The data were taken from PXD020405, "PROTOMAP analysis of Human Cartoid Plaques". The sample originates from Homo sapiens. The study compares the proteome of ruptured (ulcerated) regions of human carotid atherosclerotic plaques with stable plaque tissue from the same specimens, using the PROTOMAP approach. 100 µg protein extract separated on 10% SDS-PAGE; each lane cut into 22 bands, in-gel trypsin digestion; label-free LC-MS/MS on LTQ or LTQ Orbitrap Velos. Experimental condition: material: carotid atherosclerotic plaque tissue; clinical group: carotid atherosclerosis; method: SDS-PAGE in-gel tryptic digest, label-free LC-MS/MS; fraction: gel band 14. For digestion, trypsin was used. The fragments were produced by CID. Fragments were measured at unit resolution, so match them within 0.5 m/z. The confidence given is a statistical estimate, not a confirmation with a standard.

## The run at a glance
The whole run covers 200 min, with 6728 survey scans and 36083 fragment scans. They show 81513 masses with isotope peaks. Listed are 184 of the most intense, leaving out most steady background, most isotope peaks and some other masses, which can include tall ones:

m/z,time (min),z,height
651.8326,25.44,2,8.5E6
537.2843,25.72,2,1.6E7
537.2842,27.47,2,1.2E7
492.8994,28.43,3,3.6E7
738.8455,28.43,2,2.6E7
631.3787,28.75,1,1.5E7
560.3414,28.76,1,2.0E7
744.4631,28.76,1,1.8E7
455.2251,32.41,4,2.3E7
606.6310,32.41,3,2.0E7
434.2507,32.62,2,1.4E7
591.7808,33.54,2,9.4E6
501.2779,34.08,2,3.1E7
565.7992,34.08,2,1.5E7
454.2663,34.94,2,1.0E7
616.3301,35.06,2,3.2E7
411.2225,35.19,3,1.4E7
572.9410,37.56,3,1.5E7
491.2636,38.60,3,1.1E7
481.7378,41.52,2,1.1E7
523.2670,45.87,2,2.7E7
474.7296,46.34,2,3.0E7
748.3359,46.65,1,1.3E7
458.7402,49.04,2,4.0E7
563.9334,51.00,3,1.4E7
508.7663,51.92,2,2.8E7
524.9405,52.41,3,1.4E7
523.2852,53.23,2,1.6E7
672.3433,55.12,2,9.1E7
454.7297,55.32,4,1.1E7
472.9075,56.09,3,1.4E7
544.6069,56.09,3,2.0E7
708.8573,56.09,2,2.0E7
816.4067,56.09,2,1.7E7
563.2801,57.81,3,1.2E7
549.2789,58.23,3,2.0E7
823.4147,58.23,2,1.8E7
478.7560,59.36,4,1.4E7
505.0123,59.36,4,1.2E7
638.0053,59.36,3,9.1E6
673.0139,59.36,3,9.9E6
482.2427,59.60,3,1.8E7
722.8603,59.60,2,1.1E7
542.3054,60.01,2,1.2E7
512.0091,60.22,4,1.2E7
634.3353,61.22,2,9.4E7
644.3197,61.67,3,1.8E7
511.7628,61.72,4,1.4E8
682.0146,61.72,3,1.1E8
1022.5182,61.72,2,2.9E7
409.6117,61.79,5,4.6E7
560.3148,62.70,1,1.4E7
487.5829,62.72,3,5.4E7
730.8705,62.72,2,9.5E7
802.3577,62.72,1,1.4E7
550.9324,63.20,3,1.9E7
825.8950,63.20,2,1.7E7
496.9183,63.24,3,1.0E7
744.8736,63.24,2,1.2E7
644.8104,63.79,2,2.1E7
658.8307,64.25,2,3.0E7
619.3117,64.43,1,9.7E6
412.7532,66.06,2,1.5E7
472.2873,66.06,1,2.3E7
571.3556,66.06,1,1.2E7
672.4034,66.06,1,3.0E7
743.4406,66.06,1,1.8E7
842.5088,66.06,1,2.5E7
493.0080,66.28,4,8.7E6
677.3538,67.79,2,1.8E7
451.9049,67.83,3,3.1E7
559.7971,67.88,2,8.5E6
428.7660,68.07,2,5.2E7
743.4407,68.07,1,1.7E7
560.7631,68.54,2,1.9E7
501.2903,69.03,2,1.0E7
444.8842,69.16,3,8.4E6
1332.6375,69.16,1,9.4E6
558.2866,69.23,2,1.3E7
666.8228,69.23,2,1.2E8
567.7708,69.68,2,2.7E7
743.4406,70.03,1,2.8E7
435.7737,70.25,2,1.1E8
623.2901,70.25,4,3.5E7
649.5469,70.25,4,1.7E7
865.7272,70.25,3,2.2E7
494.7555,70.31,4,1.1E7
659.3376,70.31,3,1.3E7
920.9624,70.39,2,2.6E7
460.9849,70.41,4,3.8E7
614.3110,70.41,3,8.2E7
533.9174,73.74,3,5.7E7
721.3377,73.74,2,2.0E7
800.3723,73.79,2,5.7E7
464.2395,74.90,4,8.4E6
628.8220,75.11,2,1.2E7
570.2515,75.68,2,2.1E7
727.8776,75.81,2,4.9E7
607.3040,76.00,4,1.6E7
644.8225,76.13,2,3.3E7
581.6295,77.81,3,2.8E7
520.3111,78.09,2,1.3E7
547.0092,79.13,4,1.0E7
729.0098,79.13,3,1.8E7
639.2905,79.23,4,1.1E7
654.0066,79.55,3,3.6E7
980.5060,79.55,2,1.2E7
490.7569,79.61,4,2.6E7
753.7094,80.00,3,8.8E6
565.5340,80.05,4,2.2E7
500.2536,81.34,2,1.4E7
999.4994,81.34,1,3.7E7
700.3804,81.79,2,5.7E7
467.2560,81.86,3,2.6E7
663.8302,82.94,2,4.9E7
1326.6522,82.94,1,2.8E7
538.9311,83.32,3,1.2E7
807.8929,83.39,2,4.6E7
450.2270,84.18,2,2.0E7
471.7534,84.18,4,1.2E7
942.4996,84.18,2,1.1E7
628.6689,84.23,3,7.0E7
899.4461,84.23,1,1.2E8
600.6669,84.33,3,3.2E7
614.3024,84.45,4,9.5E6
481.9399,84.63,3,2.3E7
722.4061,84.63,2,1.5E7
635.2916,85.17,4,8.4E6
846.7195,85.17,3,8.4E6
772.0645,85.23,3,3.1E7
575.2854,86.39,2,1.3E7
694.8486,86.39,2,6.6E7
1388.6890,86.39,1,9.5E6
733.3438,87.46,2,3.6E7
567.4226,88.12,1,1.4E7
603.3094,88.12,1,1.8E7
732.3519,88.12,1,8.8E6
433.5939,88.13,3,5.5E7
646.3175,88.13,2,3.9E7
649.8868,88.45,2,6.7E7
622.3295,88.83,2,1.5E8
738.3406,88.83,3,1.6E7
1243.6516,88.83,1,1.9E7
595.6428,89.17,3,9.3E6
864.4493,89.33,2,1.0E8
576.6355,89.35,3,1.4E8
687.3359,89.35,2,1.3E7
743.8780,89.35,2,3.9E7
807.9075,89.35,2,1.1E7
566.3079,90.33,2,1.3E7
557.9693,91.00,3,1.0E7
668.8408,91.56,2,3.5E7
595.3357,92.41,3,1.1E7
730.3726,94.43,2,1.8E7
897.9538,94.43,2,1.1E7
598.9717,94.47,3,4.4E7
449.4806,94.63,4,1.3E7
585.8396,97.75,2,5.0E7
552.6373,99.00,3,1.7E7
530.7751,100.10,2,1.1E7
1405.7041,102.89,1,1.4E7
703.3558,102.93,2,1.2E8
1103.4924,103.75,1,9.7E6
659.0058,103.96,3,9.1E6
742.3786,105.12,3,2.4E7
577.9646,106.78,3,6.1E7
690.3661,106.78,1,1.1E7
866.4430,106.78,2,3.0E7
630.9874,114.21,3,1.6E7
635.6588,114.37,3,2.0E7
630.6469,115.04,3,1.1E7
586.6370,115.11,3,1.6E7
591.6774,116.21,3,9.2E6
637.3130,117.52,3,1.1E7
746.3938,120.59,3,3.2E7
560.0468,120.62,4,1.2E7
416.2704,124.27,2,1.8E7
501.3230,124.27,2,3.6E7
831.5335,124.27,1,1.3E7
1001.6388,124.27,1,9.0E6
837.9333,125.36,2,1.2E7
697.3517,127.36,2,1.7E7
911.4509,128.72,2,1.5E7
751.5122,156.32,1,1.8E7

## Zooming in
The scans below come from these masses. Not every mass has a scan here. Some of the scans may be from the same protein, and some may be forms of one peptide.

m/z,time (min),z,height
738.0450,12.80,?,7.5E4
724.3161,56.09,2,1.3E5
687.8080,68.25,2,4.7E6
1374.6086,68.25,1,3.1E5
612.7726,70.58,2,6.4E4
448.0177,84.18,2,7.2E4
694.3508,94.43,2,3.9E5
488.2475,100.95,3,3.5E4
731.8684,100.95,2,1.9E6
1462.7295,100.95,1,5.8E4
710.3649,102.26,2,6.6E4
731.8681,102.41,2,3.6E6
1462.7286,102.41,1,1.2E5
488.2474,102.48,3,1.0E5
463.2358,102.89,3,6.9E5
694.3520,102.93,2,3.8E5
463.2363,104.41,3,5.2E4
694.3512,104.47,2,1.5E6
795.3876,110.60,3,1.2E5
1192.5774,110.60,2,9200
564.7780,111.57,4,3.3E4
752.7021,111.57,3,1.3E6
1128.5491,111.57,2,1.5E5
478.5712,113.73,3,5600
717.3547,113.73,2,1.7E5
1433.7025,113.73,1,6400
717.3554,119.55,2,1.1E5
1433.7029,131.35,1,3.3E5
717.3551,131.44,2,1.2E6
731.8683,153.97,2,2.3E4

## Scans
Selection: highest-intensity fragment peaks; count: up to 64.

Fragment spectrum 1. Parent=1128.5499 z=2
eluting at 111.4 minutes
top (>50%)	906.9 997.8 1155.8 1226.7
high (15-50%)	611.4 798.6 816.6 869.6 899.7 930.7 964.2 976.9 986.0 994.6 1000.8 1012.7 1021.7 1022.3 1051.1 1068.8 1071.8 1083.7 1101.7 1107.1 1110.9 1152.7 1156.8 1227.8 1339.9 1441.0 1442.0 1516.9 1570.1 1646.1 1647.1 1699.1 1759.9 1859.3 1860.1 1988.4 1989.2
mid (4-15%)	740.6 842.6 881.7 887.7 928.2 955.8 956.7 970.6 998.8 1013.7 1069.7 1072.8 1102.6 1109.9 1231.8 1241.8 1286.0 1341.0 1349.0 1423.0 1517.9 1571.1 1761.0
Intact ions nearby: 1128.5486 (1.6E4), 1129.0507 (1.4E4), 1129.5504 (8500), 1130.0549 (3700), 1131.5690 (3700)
Hits:
1) TIDDLEETLASAKEENVEIH [secure, 99%]
Fragment assignments: y5 = 611.4, y6 +E = 740.6, y7 +E = 869.6, y8 +K = 997.8, y9 +A = 1068.8, y10 +S = 1155.8, y11 +A = 1226.7, y12 +L = 1339.9, y13 +T = 1441.0, y14 +E = 1570.1, y15 +E = 1699.1, y16(2+) +L = 906.9, y17(2+) +D = 964.2, y18(2+) +D = 1021.7, b7 = 816.6, b10 +TLA = 1101.7, b14 = 1516.9, b15 +E = 1646.1, b16 +N = 1759.9, y13-H2O = 1423.0, b7-H2O = 798.6, b9-H2O = 1012.7, b10-H2O = 1083.7, b12-H2O = 1241.8, a12 = 1231.8, y8 13C = 998.8, b9-H2O 13C = 1013.7, y9 13C = 1069.7, b10 13C = 1102.6, y10 13C = 1156.8, y11 13C = 1227.8, y12 13C = 1341.0, y13 13C = 1442.0, b14 13C = 1517.9, y14 13C = 1571.1, b15 13C = 1647.1, b16 13C = 1761.0

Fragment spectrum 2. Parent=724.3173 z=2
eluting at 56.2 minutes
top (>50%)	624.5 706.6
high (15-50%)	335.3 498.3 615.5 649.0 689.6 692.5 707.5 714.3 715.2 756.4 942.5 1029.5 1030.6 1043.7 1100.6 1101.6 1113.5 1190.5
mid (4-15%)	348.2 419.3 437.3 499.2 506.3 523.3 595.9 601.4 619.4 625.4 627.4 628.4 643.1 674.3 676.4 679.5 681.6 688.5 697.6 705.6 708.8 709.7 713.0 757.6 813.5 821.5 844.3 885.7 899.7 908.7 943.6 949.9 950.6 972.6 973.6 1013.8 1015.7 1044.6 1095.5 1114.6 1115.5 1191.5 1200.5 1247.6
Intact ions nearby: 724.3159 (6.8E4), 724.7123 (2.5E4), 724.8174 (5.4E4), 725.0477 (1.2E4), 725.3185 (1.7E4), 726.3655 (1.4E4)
Hits: unidentified

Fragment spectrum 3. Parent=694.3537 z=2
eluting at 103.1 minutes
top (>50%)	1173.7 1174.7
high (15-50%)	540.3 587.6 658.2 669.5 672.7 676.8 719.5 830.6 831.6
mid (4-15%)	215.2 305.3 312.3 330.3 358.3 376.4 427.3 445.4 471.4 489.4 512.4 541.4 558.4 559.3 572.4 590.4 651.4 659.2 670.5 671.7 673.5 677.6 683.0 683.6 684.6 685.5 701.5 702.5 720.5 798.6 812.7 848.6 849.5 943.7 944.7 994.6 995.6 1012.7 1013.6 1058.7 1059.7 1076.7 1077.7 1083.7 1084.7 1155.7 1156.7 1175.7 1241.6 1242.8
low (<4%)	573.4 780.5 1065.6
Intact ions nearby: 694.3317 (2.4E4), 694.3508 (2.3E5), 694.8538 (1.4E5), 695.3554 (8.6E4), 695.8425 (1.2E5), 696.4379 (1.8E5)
Hits:
1) TIDDLE(-h2o)ETLASAK [favoured, 80%]
Fragment assignments: y3 +SAK = 305.3, y4 +A = 376.4, y5 +L = 489.4, y6 +T = 590.4, y7 +E = 719.5, y8 +E(-h2o) = 830.6, y9 +L = 943.7, y10 +D = 1058.7, y11 +D = 1173.7, y11(2+) = 587.6, b2 +TI = 215.2, b3 +D = 330.3, b4 +D = 445.4, b5 +L = 558.4, b6 +E(-h2o) = 669.5, b7 +E = 798.6, b9 +TL = 1012.7, b10 +A = 1083.7, b12 +SA = 1241.6, y4-H2O = 358.3, y5-H2O = 471.4, y7-H2O = 701.5, y8-H2O = 812.7, y11-H2O = 1155.7, b3-H2O = 312.3, b4-H2O = 427.3, b5-H2O = 540.3, b6-H2O = 651.4, b7-H2O = 780.5, b9-H2O = 994.6, b10-H2O = 1065.6, b5 13C = 559.3, b6 13C = 670.5, y7 13C = 720.5, y8 13C = 831.6, y9 13C = 944.7, b9-H2O 13C = 995.6, b9 13C = 1013.6, y10 13C = 1059.7, y11 13C = 1174.7

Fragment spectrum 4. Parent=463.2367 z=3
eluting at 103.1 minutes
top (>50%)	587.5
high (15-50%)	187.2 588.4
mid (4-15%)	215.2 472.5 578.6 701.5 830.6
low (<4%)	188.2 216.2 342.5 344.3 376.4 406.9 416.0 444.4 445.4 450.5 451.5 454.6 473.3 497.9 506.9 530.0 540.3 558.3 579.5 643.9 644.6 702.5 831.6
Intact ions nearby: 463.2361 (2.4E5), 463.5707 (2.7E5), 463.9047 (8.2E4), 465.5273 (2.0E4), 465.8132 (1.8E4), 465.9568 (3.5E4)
Compared with scan 1, the neutral mass is about 868.40 Da lighter. Shifted by that mass, divided by the ion's charge: scan 1's y14 to 701.5 (y7 here), y15 to 830.6 (y8 here), y17(2+) to 530.0 (y10(2+) here), y18(2+) to 587.5 (y11(2+) here).
Hits:
1) TIDDLEET(-h2o)LASAK [uncertain, 55%]
2) TIDDLEE(-h2o)TLASAK [outside chance, 25%]
3) TIDDLE(-h2o)ETLASAK [outside chance, 5%]
Localization is not certain.
Fragment assignments (first sequence): y4 = 376.4, y7 +ET(-h2o)L = 701.5, y8 +E = 830.6, y8(2+) = 416.0, y10(2+) +DL = 530.0, y11(2+) +D = 587.5, b2 +TI = 215.2, b4 +DD = 445.4, b6(2+) +LE = 344.3, b9(2+) +ET(-h2o)L = 506.9, y11-H2O(2+) = 578.6, a2 = 187.2, y7 13C = 702.5, y8 13C = 831.6

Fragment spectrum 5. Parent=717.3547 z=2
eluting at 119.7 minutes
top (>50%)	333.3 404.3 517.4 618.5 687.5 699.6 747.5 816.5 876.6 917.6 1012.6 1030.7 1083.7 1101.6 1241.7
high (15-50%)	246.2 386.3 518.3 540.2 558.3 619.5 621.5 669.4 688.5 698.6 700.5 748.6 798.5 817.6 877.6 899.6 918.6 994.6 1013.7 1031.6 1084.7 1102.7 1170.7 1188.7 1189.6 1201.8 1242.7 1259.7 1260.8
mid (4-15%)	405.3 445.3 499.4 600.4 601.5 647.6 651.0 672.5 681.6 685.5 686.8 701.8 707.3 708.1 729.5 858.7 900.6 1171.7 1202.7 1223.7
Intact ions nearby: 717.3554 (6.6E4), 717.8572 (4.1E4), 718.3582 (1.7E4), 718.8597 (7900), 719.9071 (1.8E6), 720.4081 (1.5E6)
Hits: not identified

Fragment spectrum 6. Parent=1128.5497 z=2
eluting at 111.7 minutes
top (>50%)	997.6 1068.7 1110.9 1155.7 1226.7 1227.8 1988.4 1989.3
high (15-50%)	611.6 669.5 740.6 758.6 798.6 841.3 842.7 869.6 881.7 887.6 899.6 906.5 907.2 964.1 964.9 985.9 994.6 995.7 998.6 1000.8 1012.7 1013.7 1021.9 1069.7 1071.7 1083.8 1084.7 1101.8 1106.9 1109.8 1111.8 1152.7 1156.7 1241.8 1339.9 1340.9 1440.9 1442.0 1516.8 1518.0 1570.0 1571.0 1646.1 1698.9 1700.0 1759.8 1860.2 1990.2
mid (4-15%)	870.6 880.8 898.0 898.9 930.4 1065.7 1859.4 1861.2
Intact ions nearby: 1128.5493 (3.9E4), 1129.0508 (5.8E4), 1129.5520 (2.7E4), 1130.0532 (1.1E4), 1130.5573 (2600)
Same precursor as scan 1 and at about the same time. The peaks in common include scan 1's y11, y12, y13, y14, y15, y16(2+), y17(2+) and y18(2+).
Hits:
1) TIDDLEETLASAKEENVEIH [secure, 99%]
Fragment assignments: y5 = 611.6, y6 +E = 740.6, y7 +E = 869.6, y8 +K = 997.6, y9 +A = 1068.7, y10 +S = 1155.7, y11 +A = 1226.7, y12 +L = 1339.9, y13 +T = 1440.9, y14 +E = 1570.0, y15 +E = 1698.9, y16(2+) +L = 906.5, y17(2+) +D = 964.1, y18(2+) +D = 1021.9, b10 = 1101.8, b14 = 1516.8, b15 +E = 1646.1, b16 +N = 1759.8, b16(2+) = 880.8, b18(2+) +VE = 994.6, b6-H2O = 669.5, b7-H2O = 798.6, b8-H2O = 899.6, b9-H2O = 1012.7, b12-H2O = 1241.8, y7 13C = 870.6, y8 13C = 998.6, y9 13C = 1069.7, y10 13C = 1156.7, y11 13C = 1227.8, y12 13C = 1340.9, y13 13C = 1442.0, b14 13C = 1518.0, y14 13C = 1571.0, y15 13C = 1700.0

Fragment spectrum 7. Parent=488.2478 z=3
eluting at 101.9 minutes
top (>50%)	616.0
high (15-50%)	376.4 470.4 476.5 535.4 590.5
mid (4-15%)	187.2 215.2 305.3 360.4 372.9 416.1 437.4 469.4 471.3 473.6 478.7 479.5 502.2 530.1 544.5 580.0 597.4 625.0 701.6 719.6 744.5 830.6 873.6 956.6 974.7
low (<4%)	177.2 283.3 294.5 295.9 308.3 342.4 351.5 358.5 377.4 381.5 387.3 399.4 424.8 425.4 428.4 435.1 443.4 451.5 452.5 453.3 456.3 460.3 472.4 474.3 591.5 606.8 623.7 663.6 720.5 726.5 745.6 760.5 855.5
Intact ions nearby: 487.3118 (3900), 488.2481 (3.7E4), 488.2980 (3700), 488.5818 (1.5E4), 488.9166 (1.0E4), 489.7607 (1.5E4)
Hits:
1) TID(cam)DLEETLASAK [uncertain, 55%]
2) TIDD(cam)LEETLASAK [outside chance, 15%]
Localization is not certain.
Fragment assignments (first sequence): y3 +SAK = 305.3, y4 +A = 376.4, y6 +TL = 590.5, y6(2+) = 295.9, y7 +E = 719.6, y7(2+) = 360.4, y11(2+) = 625.0, b2 +TI = 215.2, b3 +D(cam) = 387.3, b6 +DLE = 744.5, b6(2+) = 372.9, b7 +E = 873.6, b7(2+) = 437.4, b8 +T = 974.7, b9(2+) +L = 544.5, b10(2+) +A = 580.0, y11-H2O(2+) = 616.0, b6-H2O = 726.5, b7-H2O = 855.5, b8-H2O = 956.6, b9-H2O(2+) = 535.4, a2 = 187.2, y4 13C = 377.4, y6 13C = 591.5, y7 13C = 720.5, b6 13C = 745.6

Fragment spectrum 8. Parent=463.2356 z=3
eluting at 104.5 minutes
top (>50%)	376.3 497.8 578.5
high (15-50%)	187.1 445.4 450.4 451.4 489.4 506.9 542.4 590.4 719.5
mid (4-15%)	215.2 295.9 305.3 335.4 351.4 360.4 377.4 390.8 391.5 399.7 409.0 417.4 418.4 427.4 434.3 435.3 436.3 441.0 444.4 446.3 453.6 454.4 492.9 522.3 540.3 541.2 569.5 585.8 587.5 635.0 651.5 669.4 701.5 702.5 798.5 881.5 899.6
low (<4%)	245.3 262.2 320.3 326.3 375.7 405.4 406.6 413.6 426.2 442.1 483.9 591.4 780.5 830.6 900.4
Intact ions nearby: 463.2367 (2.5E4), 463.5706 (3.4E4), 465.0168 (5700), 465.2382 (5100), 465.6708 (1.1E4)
Hits:
1) TID(-h2o)DLEETLASAK [uncertain, 40%]
2) TIDD(-h2o)LEETLASAK [outside chance, 35%]
3) TIDDLE(-h2o)ETLASAK [outside chance, 10%]
Localization is not certain.
Fragment assignments (first sequence): y3 +SAK = 305.3, y4 +A = 376.3, y5 +L = 489.4, y6 +T = 590.4, y6(2+) = 295.9, y7 +E = 719.5, y7(2+) = 360.4, y11(2+) = 587.5, b2 +TI = 215.2, b4 +D(-h2o)D = 427.4, b5 +L = 540.3, b6 +E = 669.4, b6(2+) = 335.4, b7 +E = 798.5, b7(2+) = 399.7, b8 +T = 899.6, b8(2+) = 450.4, b9(2+) +L = 506.9, b10(2+) +A = 542.4, y7-H2O = 701.5, y7-H2O(2+) = 351.4, y11-H2O(2+) = 578.5, b5-H2O = 522.3, b6-H2O(2+) = 326.3, b9-H2O(2+) = 497.8, a2 = 187.1, y4 13C = 377.4, b5 13C = 541.2, y6 13C = 591.4, y7-H2O 13C = 702.5, b8 13C = 900.4

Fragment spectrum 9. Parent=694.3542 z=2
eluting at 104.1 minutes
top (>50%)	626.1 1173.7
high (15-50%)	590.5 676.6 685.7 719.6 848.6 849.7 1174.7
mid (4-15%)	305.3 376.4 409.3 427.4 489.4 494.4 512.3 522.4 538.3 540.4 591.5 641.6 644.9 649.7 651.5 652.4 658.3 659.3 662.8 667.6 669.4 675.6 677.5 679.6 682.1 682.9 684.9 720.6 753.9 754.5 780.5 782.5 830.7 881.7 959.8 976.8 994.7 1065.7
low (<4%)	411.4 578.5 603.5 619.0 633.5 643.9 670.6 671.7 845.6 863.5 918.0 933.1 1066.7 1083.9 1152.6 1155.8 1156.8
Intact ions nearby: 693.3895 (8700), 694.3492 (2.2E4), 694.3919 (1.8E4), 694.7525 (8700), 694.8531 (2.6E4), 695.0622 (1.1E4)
Hits: no peptide assigned

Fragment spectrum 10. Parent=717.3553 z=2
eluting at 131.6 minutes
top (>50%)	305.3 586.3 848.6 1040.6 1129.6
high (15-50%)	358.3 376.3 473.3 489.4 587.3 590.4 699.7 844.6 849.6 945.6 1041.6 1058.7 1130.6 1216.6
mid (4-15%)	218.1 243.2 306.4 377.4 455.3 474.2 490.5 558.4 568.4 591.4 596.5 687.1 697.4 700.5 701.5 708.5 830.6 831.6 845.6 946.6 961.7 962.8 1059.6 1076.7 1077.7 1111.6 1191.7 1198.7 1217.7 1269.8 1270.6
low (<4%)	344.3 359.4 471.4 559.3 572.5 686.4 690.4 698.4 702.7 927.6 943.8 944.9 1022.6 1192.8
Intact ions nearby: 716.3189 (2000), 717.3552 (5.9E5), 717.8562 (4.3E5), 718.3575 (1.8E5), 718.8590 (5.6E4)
Hits:
1) (fo)-TIDDLEETLASAK [probable, 90%]
Fragment assignments: y2 +AK = 218.1, y3 +S = 305.3, y4 +A = 376.3, y5 +L = 489.4, y6 +T = 590.4, y8 +EE = 848.6, y9 +L = 961.7, y10 +D = 1076.7, y11 +D = 1191.7, y11(2+) = 596.5, b2 +(fo)-TI = 243.2, b3 +D = 358.3, b4 +D = 473.3, b5 +L = 586.3, b7 +EE = 844.6, b8 +T = 945.6, b9 +L = 1058.7, b10 +A = 1129.6, b11 +S = 1216.6, y5-H2O = 471.4, y6-H2O = 572.5, y7-H2O = 701.5, y8-H2O = 830.6, y9-H2O = 943.8, b4-H2O = 455.3, b5-H2O = 568.4, b6-H2O = 697.4, b8-H2O = 927.6, b9-H2O = 1040.6, b10-H2O = 1111.6, b11-H2O = 1198.7, b12-H2O = 1269.8, a5 = 558.4, prec-H2O(2+) = 708.5, y4 13C = 377.4, b4 13C = 474.2, y5 13C = 490.5, b5 13C = 587.3, y6 13C = 591.4, y7-H2O 13C = 702.7, b7 13C = 845.6, y8 13C = 849.6, y9-H2O 13C = 944.9, b8 13C = 946.6, y9 13C = 962.8, b9-H2O 13C = 1041.6, y10 13C = 1077.7, b10 13C = 1130.6, y11 13C = 1192.8, b11 13C = 1217.7, b12-H2O 13C = 1270.6

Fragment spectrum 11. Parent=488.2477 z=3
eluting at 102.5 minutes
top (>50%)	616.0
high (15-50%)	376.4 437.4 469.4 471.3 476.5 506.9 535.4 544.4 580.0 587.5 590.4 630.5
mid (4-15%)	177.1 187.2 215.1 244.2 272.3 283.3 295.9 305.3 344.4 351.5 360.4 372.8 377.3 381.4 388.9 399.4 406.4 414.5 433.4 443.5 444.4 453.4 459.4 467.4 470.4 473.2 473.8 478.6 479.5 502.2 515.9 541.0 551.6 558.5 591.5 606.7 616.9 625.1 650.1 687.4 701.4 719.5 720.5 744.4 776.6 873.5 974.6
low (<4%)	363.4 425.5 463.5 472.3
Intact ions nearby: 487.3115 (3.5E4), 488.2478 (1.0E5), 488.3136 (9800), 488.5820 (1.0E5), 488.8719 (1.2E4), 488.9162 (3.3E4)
Hits:
1) TIDDLE(cam)ETLASAK [outside chance, 20%]
2) TID(cam)DLEETLASAK [outside chance, 20%]
3) TIDD(cam)LEETLASAK [outside chance, 20%]
4) TIDDLEE(cam)TLASAK [outside chance, 5%]
Localization is not certain.
Fragment assignments (first sequence): y3 +SAK = 305.3, y4 +A = 376.4, y6 +TL = 590.4, y6(2+) = 295.9, y7 +E = 719.5, y7(2+) = 360.4, y8(2+) +E(cam) = 453.4, y11(2+) +DDL = 625.1, b2 +TI = 215.1, b6 = 744.4, b6(2+) = 372.8, b7 +E = 873.5, b7(2+) = 437.4, b8 +T = 974.6, b9(2+) +L = 544.4, b10(2+) +A = 580.0, y5-H2O = 471.3, y11-H2O(2+) = 616.0, b9-H2O(2+) = 535.4, a2 = 187.2, y4 13C = 377.3, y5-H2O 13C = 472.3, y6 13C = 591.5, y7 13C = 720.5

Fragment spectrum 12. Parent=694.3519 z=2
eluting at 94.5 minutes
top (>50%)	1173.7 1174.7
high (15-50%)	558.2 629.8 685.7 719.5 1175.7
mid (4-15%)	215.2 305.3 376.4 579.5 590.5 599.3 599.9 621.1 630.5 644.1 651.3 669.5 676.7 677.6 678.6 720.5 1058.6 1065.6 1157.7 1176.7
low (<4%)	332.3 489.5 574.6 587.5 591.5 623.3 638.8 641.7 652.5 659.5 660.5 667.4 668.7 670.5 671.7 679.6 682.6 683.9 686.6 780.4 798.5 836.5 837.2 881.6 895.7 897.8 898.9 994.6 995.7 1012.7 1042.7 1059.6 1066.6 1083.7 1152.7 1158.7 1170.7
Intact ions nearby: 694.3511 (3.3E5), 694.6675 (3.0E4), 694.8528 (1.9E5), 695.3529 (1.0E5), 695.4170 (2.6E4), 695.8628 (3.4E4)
Compared with scan 10, this peptide measures about 46.01 Da lighter. The peaks in common include that scan's y3, y4, y5 and y6. Moved by the same mass: scan 10's b7 to 798.5, b9 to 1012.7, b10 to 1083.7, b11 to 1170.7.
Hits:
1) TIDDLE(-h2o)ETLASAK [favoured, 75%]
2) TIDD(-h2o)LEETLASAK [outside chance, 10%]
Localization is not certain.
Fragment assignments (first sequence): y3 +SAK = 305.3, y4 +A = 376.4, y5 +L = 489.5, y6 +T = 590.5, y7 +E = 719.5, y10 +DLE(-h2o) = 1058.6, y11 +D = 1173.7, y11(2+) = 587.5, y12(2+) +I = 644.1, b2 +TI = 215.2, b5 +DDL = 558.2, b6 +E(-h2o) = 669.5, b7 +E = 798.5, b9 +TL = 1012.7, b10 +A = 1083.7, b11 +S = 1170.7, b6-H2O = 651.3, b7-H2O = 780.4, b8-H2O = 881.6, b9-H2O = 994.6, b10-H2O = 1065.6, b11-H2O = 1152.7, prec-H2O(2+) = 685.7, y6 13C = 591.5, b6 13C = 670.5, y7 13C = 720.5, b9-H2O 13C = 995.7, y10 13C = 1059.6, b10-H2O 13C = 1066.6, y11 13C = 1174.7

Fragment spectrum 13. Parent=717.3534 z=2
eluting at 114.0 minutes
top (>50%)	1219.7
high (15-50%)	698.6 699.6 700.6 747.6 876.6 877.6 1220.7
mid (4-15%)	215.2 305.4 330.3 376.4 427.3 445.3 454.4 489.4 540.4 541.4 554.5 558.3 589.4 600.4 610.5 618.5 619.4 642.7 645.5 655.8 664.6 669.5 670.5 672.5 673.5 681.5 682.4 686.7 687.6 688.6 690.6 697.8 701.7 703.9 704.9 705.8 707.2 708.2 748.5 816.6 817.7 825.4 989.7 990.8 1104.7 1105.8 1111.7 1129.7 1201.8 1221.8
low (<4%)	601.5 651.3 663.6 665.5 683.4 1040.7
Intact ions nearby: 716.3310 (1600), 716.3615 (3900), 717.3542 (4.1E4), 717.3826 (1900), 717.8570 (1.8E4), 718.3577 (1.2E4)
The same precursor as scan 10, but 18 min earlier. A modification may sit on another residue here, which would move the fragments between the two sites. Recurring here: that scan's b10, y3, y4 and y5.
Hits:
1) TIDDLEET(fo)LASAK [probable, 90%]
Fragment assignments: y3 +SAK = 305.4, y4 +A = 376.4, y5 +L = 489.4, y6 +T(fo) = 618.5, y7 +E = 747.6, y8 +E = 876.6, y9 +L = 989.7, y10 +D = 1104.7, y11 +D = 1219.7, y11(2+) = 610.5, b2 +TI = 215.2, b3 +D = 330.3, b4 +D = 445.3, b5 +L = 558.3, b6 +E = 687.6, b7 +E = 816.6, b10 +T(fo)LA = 1129.7, y6-H2O = 600.4, y11-H2O = 1201.8, b4-H2O = 427.3, b5-H2O = 540.4, b6-H2O = 669.5, b9-H2O = 1040.7, b10-H2O = 1111.7, y6 13C = 619.4, b6-H2O 13C = 670.5, b6 13C = 688.6, y7 13C = 748.5, y8 13C = 877.6, y9 13C = 990.8, y10 13C = 1105.8, y11 13C = 1220.7

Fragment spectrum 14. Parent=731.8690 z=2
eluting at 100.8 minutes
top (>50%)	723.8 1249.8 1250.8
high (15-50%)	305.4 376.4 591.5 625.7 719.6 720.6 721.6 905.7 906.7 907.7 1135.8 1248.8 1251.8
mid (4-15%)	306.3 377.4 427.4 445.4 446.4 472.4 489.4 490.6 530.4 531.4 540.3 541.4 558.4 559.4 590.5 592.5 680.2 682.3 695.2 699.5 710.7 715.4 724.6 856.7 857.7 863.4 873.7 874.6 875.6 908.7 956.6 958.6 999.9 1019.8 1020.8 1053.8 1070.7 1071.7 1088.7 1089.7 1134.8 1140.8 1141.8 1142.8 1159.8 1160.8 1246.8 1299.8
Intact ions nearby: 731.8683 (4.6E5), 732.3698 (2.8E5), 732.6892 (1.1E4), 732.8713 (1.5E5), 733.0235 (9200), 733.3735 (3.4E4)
Relative to scan 10, the neutral mass is about 29.03 Da heavier. Recurring here: scan 10's y3, y4, y5 and y6. Shifted by that mass: that scan's b7 to 873.7.
Hits:
1) TIDDLE(cam)ETLASAK [probable, 85%]
2) TIDDLEE(cam)TLASAK [outside chance, 5%]
Localization is not certain.
Fragment assignments (first sequence): y3 +SAK = 305.4, y4 +A = 376.4, y5 +L = 489.4, y6 +T = 590.5, y7 +E = 719.6, y8 +E(cam) = 905.7, y11 +DDL = 1248.8, b4 = 445.4, b5 +L = 558.4, b7 +E(cam)E = 873.7, y5-NH3 = 472.4, b4-H2O = 427.4, b5-H2O = 540.3, b5-NH3 = 541.4, b8-H2O = 956.6, b10-H2O = 1140.8, b12-NH3 = 1299.8, a5 = 530.4

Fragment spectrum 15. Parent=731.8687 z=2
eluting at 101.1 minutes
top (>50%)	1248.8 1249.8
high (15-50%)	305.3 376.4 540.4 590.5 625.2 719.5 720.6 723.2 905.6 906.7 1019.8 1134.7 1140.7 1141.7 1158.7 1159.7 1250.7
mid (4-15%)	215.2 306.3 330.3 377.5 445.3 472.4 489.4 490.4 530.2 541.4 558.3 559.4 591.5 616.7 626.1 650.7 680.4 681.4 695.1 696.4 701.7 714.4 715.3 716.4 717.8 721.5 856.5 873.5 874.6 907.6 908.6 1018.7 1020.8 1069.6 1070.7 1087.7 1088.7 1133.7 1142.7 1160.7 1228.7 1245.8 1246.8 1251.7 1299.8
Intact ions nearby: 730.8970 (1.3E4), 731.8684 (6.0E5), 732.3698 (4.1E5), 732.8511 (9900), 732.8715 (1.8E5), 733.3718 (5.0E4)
Same precursor as scan 14 and at about the same time. Recurring here: that scan's b7, y3, y4, y5, y6, y7, y8 and y11.
Hits:
1) TIDDLE(cam)ETLASAK [favoured, 75%]
Fragment assignments: y3 +SAK = 305.3, y4 +A = 376.4, y5 +L = 489.4, y6 +T = 590.5, y7 +E = 719.5, y8 +E(cam) = 905.6, y9 +L = 1018.7, y10 +D = 1133.7, y11 +D = 1248.8, b2 +TI = 215.2, b3 +D = 330.3, b4 +D = 445.3, b5 +L = 558.3, b7 +E(cam)E = 873.5, b9 +TL = 1087.7, b10 +A = 1158.7, b11 +S = 1245.8, y5-NH3 = 472.4, b5-H2O = 540.4, b9-H2O = 1069.6, b10-H2O = 1140.7, b11-NH3 = 1228.7, prec-H2O(2+) = 723.2, y6 13C = 591.5

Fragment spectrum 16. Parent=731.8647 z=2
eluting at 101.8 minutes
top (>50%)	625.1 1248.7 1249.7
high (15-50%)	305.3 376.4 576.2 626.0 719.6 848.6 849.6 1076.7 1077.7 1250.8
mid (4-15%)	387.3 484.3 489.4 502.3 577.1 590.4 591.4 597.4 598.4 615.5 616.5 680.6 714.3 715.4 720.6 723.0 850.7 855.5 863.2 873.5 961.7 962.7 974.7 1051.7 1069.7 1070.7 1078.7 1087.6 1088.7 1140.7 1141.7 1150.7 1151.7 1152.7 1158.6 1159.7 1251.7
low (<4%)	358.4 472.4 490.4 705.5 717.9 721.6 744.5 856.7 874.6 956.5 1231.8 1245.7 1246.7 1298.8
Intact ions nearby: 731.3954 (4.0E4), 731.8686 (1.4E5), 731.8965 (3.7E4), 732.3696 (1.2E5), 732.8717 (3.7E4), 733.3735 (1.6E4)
The same precursor as scan 14. A modification may sit on another residue here, which would move the fragments between the two sites. Recurring here: scan 14's b7, y3, y4, y5, y6, y7 and y11.
Hits:
1) TID(cam)DLEETLASAK [probable, 85%]
Fragment assignments: y3 +SAK = 305.3, y4 +A = 376.4, y5 +L = 489.4, y6 +T = 590.4, y7 +E = 719.6, y8 +E = 848.6, y9 +L = 961.7, y10 +D = 1076.7, y11 +D(cam) = 1248.7, y11(2+) = 625.1, b3 +TID(cam) = 387.3, b4 +D = 502.3, b5 +L = 615.5, b6 +E = 744.5, b7 +E = 873.5, b8 +T = 974.7, b9 +L = 1087.6, b10 +A = 1158.6, b11 +S = 1245.7, y4-H2O = 358.4, y11-NH3 = 1231.8, b4-H2O = 484.3, b5-H2O = 597.4, b7-H2O = 855.5, b8-H2O = 956.5, b9-H2O = 1069.7, b10-H2O = 1140.7, b12-H2O = 1298.8, prec-H2O(2+) = 723.0, y6 13C = 591.4, b5 13C = 616.5, y7 13C = 720.6, y8 13C = 849.6, b7 13C = 874.6, y9 13C = 962.7, b9-H2O 13C = 1070.7, y10 13C = 1077.7, b9 13C = 1088.7, b10-H2O 13C = 1141.7, b10 13C = 1159.7, b11 13C = 1246.7, y11 13C = 1249.7

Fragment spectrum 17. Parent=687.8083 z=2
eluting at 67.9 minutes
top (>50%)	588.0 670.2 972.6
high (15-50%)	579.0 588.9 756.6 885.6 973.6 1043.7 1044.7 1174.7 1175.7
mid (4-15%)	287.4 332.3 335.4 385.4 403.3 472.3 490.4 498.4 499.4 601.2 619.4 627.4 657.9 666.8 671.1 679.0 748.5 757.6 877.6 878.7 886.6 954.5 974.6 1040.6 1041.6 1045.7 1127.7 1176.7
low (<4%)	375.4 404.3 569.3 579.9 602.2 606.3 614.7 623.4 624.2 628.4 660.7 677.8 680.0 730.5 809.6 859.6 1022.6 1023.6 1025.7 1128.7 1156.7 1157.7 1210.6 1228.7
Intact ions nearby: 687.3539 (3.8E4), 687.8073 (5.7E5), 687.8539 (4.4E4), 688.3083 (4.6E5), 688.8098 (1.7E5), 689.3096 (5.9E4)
Hits:
1) SLMASEEEYSTK [secure, 99%]
Fragment assignments: y3 +STK = 335.4, y4 +Y = 498.4, y5 +E = 627.4, y6 +E = 756.6, y7 +E = 885.6, y8 +S = 972.6, y9 +A = 1043.7, y10 +M = 1174.7, y10(2+) = 588.0, b3 +SLM = 332.3, b4 +A = 403.3, b5 +S = 490.4, b6 +E = 619.4, b7 +E = 748.5, b8 +E = 877.6, b9 +Y = 1040.6, b10 +S = 1127.7, b11 +T = 1228.7, y8-H2O = 954.5, y9-H2O = 1025.7, y10-H2O = 1156.7, y10-NH3 = 1157.7, y10-H2O(2+) = 579.0, b4-H2O = 385.4, b5-H2O = 472.3, b7-H2O = 730.5, b8-H2O = 859.6, b9-H2O = 1022.6, a4 = 375.4, prec-H2O(2+) = 679.0, b4 13C = 404.3, y4 13C = 499.4, y5 13C = 628.4, y6 13C = 757.6, b8 13C = 878.7, y7 13C = 886.6, y8 13C = 973.6, b9-H2O 13C = 1023.6, b9 13C = 1041.6, y9 13C = 1044.7, b10 13C = 1128.7, y10 13C = 1175.7

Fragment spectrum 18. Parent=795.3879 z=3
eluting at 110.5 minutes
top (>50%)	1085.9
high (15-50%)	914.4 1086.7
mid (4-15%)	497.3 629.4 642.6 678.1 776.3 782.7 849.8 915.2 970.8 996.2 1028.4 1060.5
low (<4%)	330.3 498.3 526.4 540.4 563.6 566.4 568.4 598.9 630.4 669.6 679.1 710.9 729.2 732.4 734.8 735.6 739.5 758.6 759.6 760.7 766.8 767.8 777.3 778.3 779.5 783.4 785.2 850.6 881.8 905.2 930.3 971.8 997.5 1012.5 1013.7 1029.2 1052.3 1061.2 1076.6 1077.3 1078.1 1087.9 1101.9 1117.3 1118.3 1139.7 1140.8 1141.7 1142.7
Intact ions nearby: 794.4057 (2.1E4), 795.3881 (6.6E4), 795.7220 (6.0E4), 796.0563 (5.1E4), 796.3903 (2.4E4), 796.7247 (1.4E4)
Against scan 1, this peptide measures about 128.06 Da heavier. Moved by the same mass, divided by the ion's charge: scan 1's y7 to 997.5 (y8 here), y16(2+) to 970.8 (y17(2+) here), y17(2+) to 1028.4 (y18(2+) here), y18(2+) to 1085.9 (y19(2+) here).
Hits:
1) TIDDLEETLASAKEENVEIHQ [secure, 99%]
Fragment assignments: y8 = 997.5, y10(2+) +AK = 598.9, y11(2+) +S = 642.6, y12(2+) +A = 678.1, y16(2+) = 914.4, y17(2+) +L = 970.8, y18(2+) +D = 1028.4, y19(2+) +D = 1085.9

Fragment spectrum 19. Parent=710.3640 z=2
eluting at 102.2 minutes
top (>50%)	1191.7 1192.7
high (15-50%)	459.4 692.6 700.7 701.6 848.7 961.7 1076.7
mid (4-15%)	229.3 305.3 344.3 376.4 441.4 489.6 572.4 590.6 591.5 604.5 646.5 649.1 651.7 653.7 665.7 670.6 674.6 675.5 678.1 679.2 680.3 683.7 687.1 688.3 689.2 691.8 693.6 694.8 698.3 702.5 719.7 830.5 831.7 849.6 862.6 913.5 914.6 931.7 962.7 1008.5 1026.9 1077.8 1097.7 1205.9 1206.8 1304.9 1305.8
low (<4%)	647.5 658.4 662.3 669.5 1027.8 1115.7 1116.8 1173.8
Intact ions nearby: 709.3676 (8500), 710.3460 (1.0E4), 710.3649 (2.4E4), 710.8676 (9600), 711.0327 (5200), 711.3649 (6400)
Hits: unknown

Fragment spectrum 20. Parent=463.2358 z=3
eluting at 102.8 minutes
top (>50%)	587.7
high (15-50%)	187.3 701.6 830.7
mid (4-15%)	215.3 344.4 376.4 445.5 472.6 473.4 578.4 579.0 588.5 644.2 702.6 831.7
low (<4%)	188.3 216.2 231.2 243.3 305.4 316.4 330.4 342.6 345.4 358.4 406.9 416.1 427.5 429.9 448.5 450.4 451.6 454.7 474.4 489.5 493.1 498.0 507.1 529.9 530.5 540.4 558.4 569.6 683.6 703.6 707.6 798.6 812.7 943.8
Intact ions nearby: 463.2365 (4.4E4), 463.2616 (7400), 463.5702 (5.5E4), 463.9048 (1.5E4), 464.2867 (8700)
Compared with scan 16, this peptide measures about 75.03 Da lighter. The peaks in common include scan 16's y3 and y4. Shifted by that mass, divided by the ion's charge: scan 16's y11(2+) to 587.7.
Hits:
1) TIDDLEET(-h2o)LASAK [uncertain, 50%]
2) TIDDLEE(-h2o)TLASAK [outside chance, 35%]
Localization is not certain.
Fragment assignments (first sequence): y3 +SAK = 305.4, y4 +A = 376.4, y7 +ET(-h2o)L = 701.6, y8 +E = 830.7, y8(2+) = 416.1, y9 +L = 943.8, y9(2+) = 472.6, y10(2+) +D = 529.9, y11(2+) +D = 587.7, y12(2+) +I = 644.2, b2 +TI = 215.3, b4 +DD = 445.5, b5 +L = 558.4, b6(2+) +E = 344.4, y8-H2O = 812.7, y8-H2O(2+) = 406.9, y11-H2O(2+) = 578.4, a2 = 187.3, y7 13C = 702.6, y8 13C = 831.7

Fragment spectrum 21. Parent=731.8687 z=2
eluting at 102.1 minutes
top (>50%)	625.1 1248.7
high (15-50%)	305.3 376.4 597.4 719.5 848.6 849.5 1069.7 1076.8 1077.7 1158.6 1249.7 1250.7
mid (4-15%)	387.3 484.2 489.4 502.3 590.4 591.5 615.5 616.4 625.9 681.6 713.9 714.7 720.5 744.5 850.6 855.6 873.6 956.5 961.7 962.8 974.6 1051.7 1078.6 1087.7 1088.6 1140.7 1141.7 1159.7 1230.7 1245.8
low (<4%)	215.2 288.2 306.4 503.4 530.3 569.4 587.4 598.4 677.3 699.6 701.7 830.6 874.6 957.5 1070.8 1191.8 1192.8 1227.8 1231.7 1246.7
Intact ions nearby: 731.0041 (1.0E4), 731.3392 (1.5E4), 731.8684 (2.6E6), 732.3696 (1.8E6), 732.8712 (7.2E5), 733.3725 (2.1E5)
Same precursor as scan 14. A modification may sit on another residue here, which would move the fragments between the two sites. Recurring here: scan 14's b7, y3, y4, y5, y6, y7 and y11.
Hits:
1) TID(cam)DLEETLASAK [probable, 85%]
Fragment assignments: y3 +SAK = 305.3, y4 +A = 376.4, y5 +L = 489.4, y6 +T = 590.4, y7 +E = 719.5, y8 +E = 848.6, y9 +L = 961.7, y10 +D = 1076.8, y11 +D(cam) = 1248.7, y11(2+) = 625.1, y12(2+) +I = 681.6, b2 +TI = 215.2, b3 +D(cam) = 387.3, b4 +D = 502.3, b5 +L = 615.5, b6 +E = 744.5, b7 +E = 873.6, b8 +T = 974.6, b9 +L = 1087.7, b10 +A = 1158.6, b11 +S = 1245.8, y3-NH3 = 288.2, y8-H2O = 830.6, y11-H2O = 1230.7, b4-H2O = 484.2, b5-H2O = 597.4, b7-H2O = 855.6, b8-H2O = 956.5, b9-H2O = 1069.7, b10-H2O = 1140.7, b11-H2O = 1227.8, a5 = 587.4, y6 13C = 591.5, b5 13C = 616.4, y7 13C = 720.5, y8 13C = 849.5, b7 13C = 874.6, b8-H2O 13C = 957.5, y9 13C = 962.8, b9-H2O 13C = 1070.8, y10 13C = 1077.7, b9 13C = 1088.6, b10-H2O 13C = 1141.7, b10 13C = 1159.7, b11 13C = 1246.7, y11 13C = 1249.7

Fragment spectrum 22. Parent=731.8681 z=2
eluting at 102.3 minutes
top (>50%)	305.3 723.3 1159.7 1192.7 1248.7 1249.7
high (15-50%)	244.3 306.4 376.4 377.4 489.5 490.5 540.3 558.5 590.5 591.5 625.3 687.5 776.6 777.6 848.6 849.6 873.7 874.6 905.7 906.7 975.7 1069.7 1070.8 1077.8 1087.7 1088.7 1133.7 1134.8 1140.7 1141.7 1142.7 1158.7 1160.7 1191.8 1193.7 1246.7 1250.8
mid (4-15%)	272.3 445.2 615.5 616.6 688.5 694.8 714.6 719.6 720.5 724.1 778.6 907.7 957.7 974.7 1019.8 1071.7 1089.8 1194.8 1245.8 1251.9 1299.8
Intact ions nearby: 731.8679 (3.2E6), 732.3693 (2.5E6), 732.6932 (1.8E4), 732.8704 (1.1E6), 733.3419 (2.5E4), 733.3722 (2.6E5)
The same precursor as scan 21 and at about the same time. A modification may sit on another residue here, which would move the fragments between the two sites. Shared peaks include scan 21's b10, b11, y3, y4, y5, y6, y11 and y11(2+).
Hits:
1) TIDDLEE(cam)TLASAK [favoured, 75%]
2) TIDDLE(cam)ETLASAK [outside chance, 10%]
Localization is not certain.
Fragment assignments (first sequence): y3 +SAK = 305.3, y4 +A = 376.4, y5 +L = 489.5, y6 +T = 590.5, y7 +E(cam) = 776.6, y8 +E = 905.7, y10 +DL = 1133.7, y11 +D = 1248.7, y11(2+) = 625.3, b4 = 445.2, b5 +L = 558.5, b6 +E = 687.5, b7 +E(cam) = 873.7, b8 +T = 974.7, b9 +L = 1087.7, b10 +A = 1158.7, b11 +S = 1245.8, b9-H2O = 1069.7, b10-H2O = 1140.7, prec-H2O(2+) = 723.3, y4 13C = 377.4

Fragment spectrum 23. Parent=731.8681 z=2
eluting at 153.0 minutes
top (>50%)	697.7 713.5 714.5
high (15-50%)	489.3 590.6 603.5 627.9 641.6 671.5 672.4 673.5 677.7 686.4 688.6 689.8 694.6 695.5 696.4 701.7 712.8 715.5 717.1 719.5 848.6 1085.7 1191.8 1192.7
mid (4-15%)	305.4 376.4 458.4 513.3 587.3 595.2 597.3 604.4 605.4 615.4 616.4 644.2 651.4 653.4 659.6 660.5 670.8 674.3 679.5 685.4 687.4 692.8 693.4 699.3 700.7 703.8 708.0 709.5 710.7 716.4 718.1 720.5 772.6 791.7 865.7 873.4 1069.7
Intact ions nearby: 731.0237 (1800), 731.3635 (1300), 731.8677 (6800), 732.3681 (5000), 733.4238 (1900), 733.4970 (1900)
Hits:
1) (cam)-TIDDLEETLASAK [outside chance, 15%]
2) TID(cam)DLEETLASAK [outside chance, 10%]
3) TIDD(cam)LEETLASAK [outside chance, 10%]
Localization is not certain.
Fragment assignments (first sequence): y3 +SAK = 305.4, y4 +A = 376.4, y5 +L = 489.3, y6 +T = 590.6, y7 +E = 719.5, y8 +E = 848.6, y11 +DDL = 1191.8, b5 = 615.4, b7 +EE = 873.4, b5-H2O = 597.3, b9-H2O = 1069.7, y11 13C = 1192.7

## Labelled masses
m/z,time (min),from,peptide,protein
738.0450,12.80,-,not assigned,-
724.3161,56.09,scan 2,not assigned,-
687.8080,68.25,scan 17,SLMASEEEYSTK,TPM2 (or a close relative)
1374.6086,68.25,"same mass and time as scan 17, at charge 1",SLMASEEEYSTK,TPM2 (or a close relative)
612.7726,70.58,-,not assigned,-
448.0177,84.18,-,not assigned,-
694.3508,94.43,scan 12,TIDDLE(-h2o)ETLASAK (site uncertain),TPM2 (or a close relative)
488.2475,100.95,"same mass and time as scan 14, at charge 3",TIDDLE(cam)ETLASAK (site uncertain),TPM2 (or a close relative)
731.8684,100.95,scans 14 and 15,TIDDLE(cam)ETLASAK (site uncertain),TPM2 (or a close relative)
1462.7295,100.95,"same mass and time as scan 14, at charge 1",TIDDLE(cam)ETLASAK (site uncertain),TPM2 (or a close relative)
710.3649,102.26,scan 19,not assigned,-
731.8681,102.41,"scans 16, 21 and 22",TID(cam)DLEETLASAK,TPM2 (or a close relative)
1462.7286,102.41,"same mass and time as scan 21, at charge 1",TID(cam)DLEETLASAK,TPM2 (or a close relative)
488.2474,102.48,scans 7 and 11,TID(cam)DLEETLASAK (uncertain),"TPM2 (or a close relative), if the peptide is right"
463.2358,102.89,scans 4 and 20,TIDDLEET(-h2o)LASAK (site uncertain),TPM2 (or a close relative)
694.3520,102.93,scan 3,TIDDLE(-h2o)ETLASAK (uncertain),"TPM2 (or a close relative), if the peptide is right"
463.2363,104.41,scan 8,TID(-h2o)DLEETLASAK (site uncertain),TPM2 (or a close relative)
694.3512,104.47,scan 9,not assigned,-
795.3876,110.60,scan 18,TIDDLEETLASAKEENVEIHQ,TPM2 (or a close relative)
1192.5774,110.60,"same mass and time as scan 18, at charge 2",TIDDLEETLASAKEENVEIHQ,TPM2 (or a close relative)
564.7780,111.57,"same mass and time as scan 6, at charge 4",TIDDLEETLASAKEENVEIH,TPM2 (or a close relative)
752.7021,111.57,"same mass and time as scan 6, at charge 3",TIDDLEETLASAKEENVEIH,TPM2 (or a close relative)
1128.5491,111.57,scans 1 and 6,TIDDLEETLASAKEENVEIH,TPM2 (or a close relative)
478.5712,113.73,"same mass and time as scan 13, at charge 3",TIDDLEET(fo)LASAK,TPM2 (or a close relative)
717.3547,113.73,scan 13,TIDDLEET(fo)LASAK,TPM2 (or a close relative)
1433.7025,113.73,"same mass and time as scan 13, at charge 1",TIDDLEET(fo)LASAK,TPM2 (or a close relative)
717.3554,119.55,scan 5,not assigned,-
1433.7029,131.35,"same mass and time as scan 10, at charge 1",(fo)-TIDDLEETLASAK,TPM2 (or a close relative)
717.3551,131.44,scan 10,(fo)-TIDDLEETLASAK,TPM2 (or a close relative)
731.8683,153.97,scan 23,(cam)-TIDDLEETLASAK (only a guess),"TPM2 (or a close relative), if the peptide is right"

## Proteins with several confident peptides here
- Scans 1, 4, 6, 8, 10, 12, 13, 14, 16, 17, 18, 20, 21 and 22: 4 peptides of Isoform 2 of Tropomyosin beta chain (TPM2, P07951-2). These scans cover residues 206-217 and 252-272 of its 284 residues. Each could also come from a close relative. Scans 3, 7, 11, 15 and 23 may belong here too.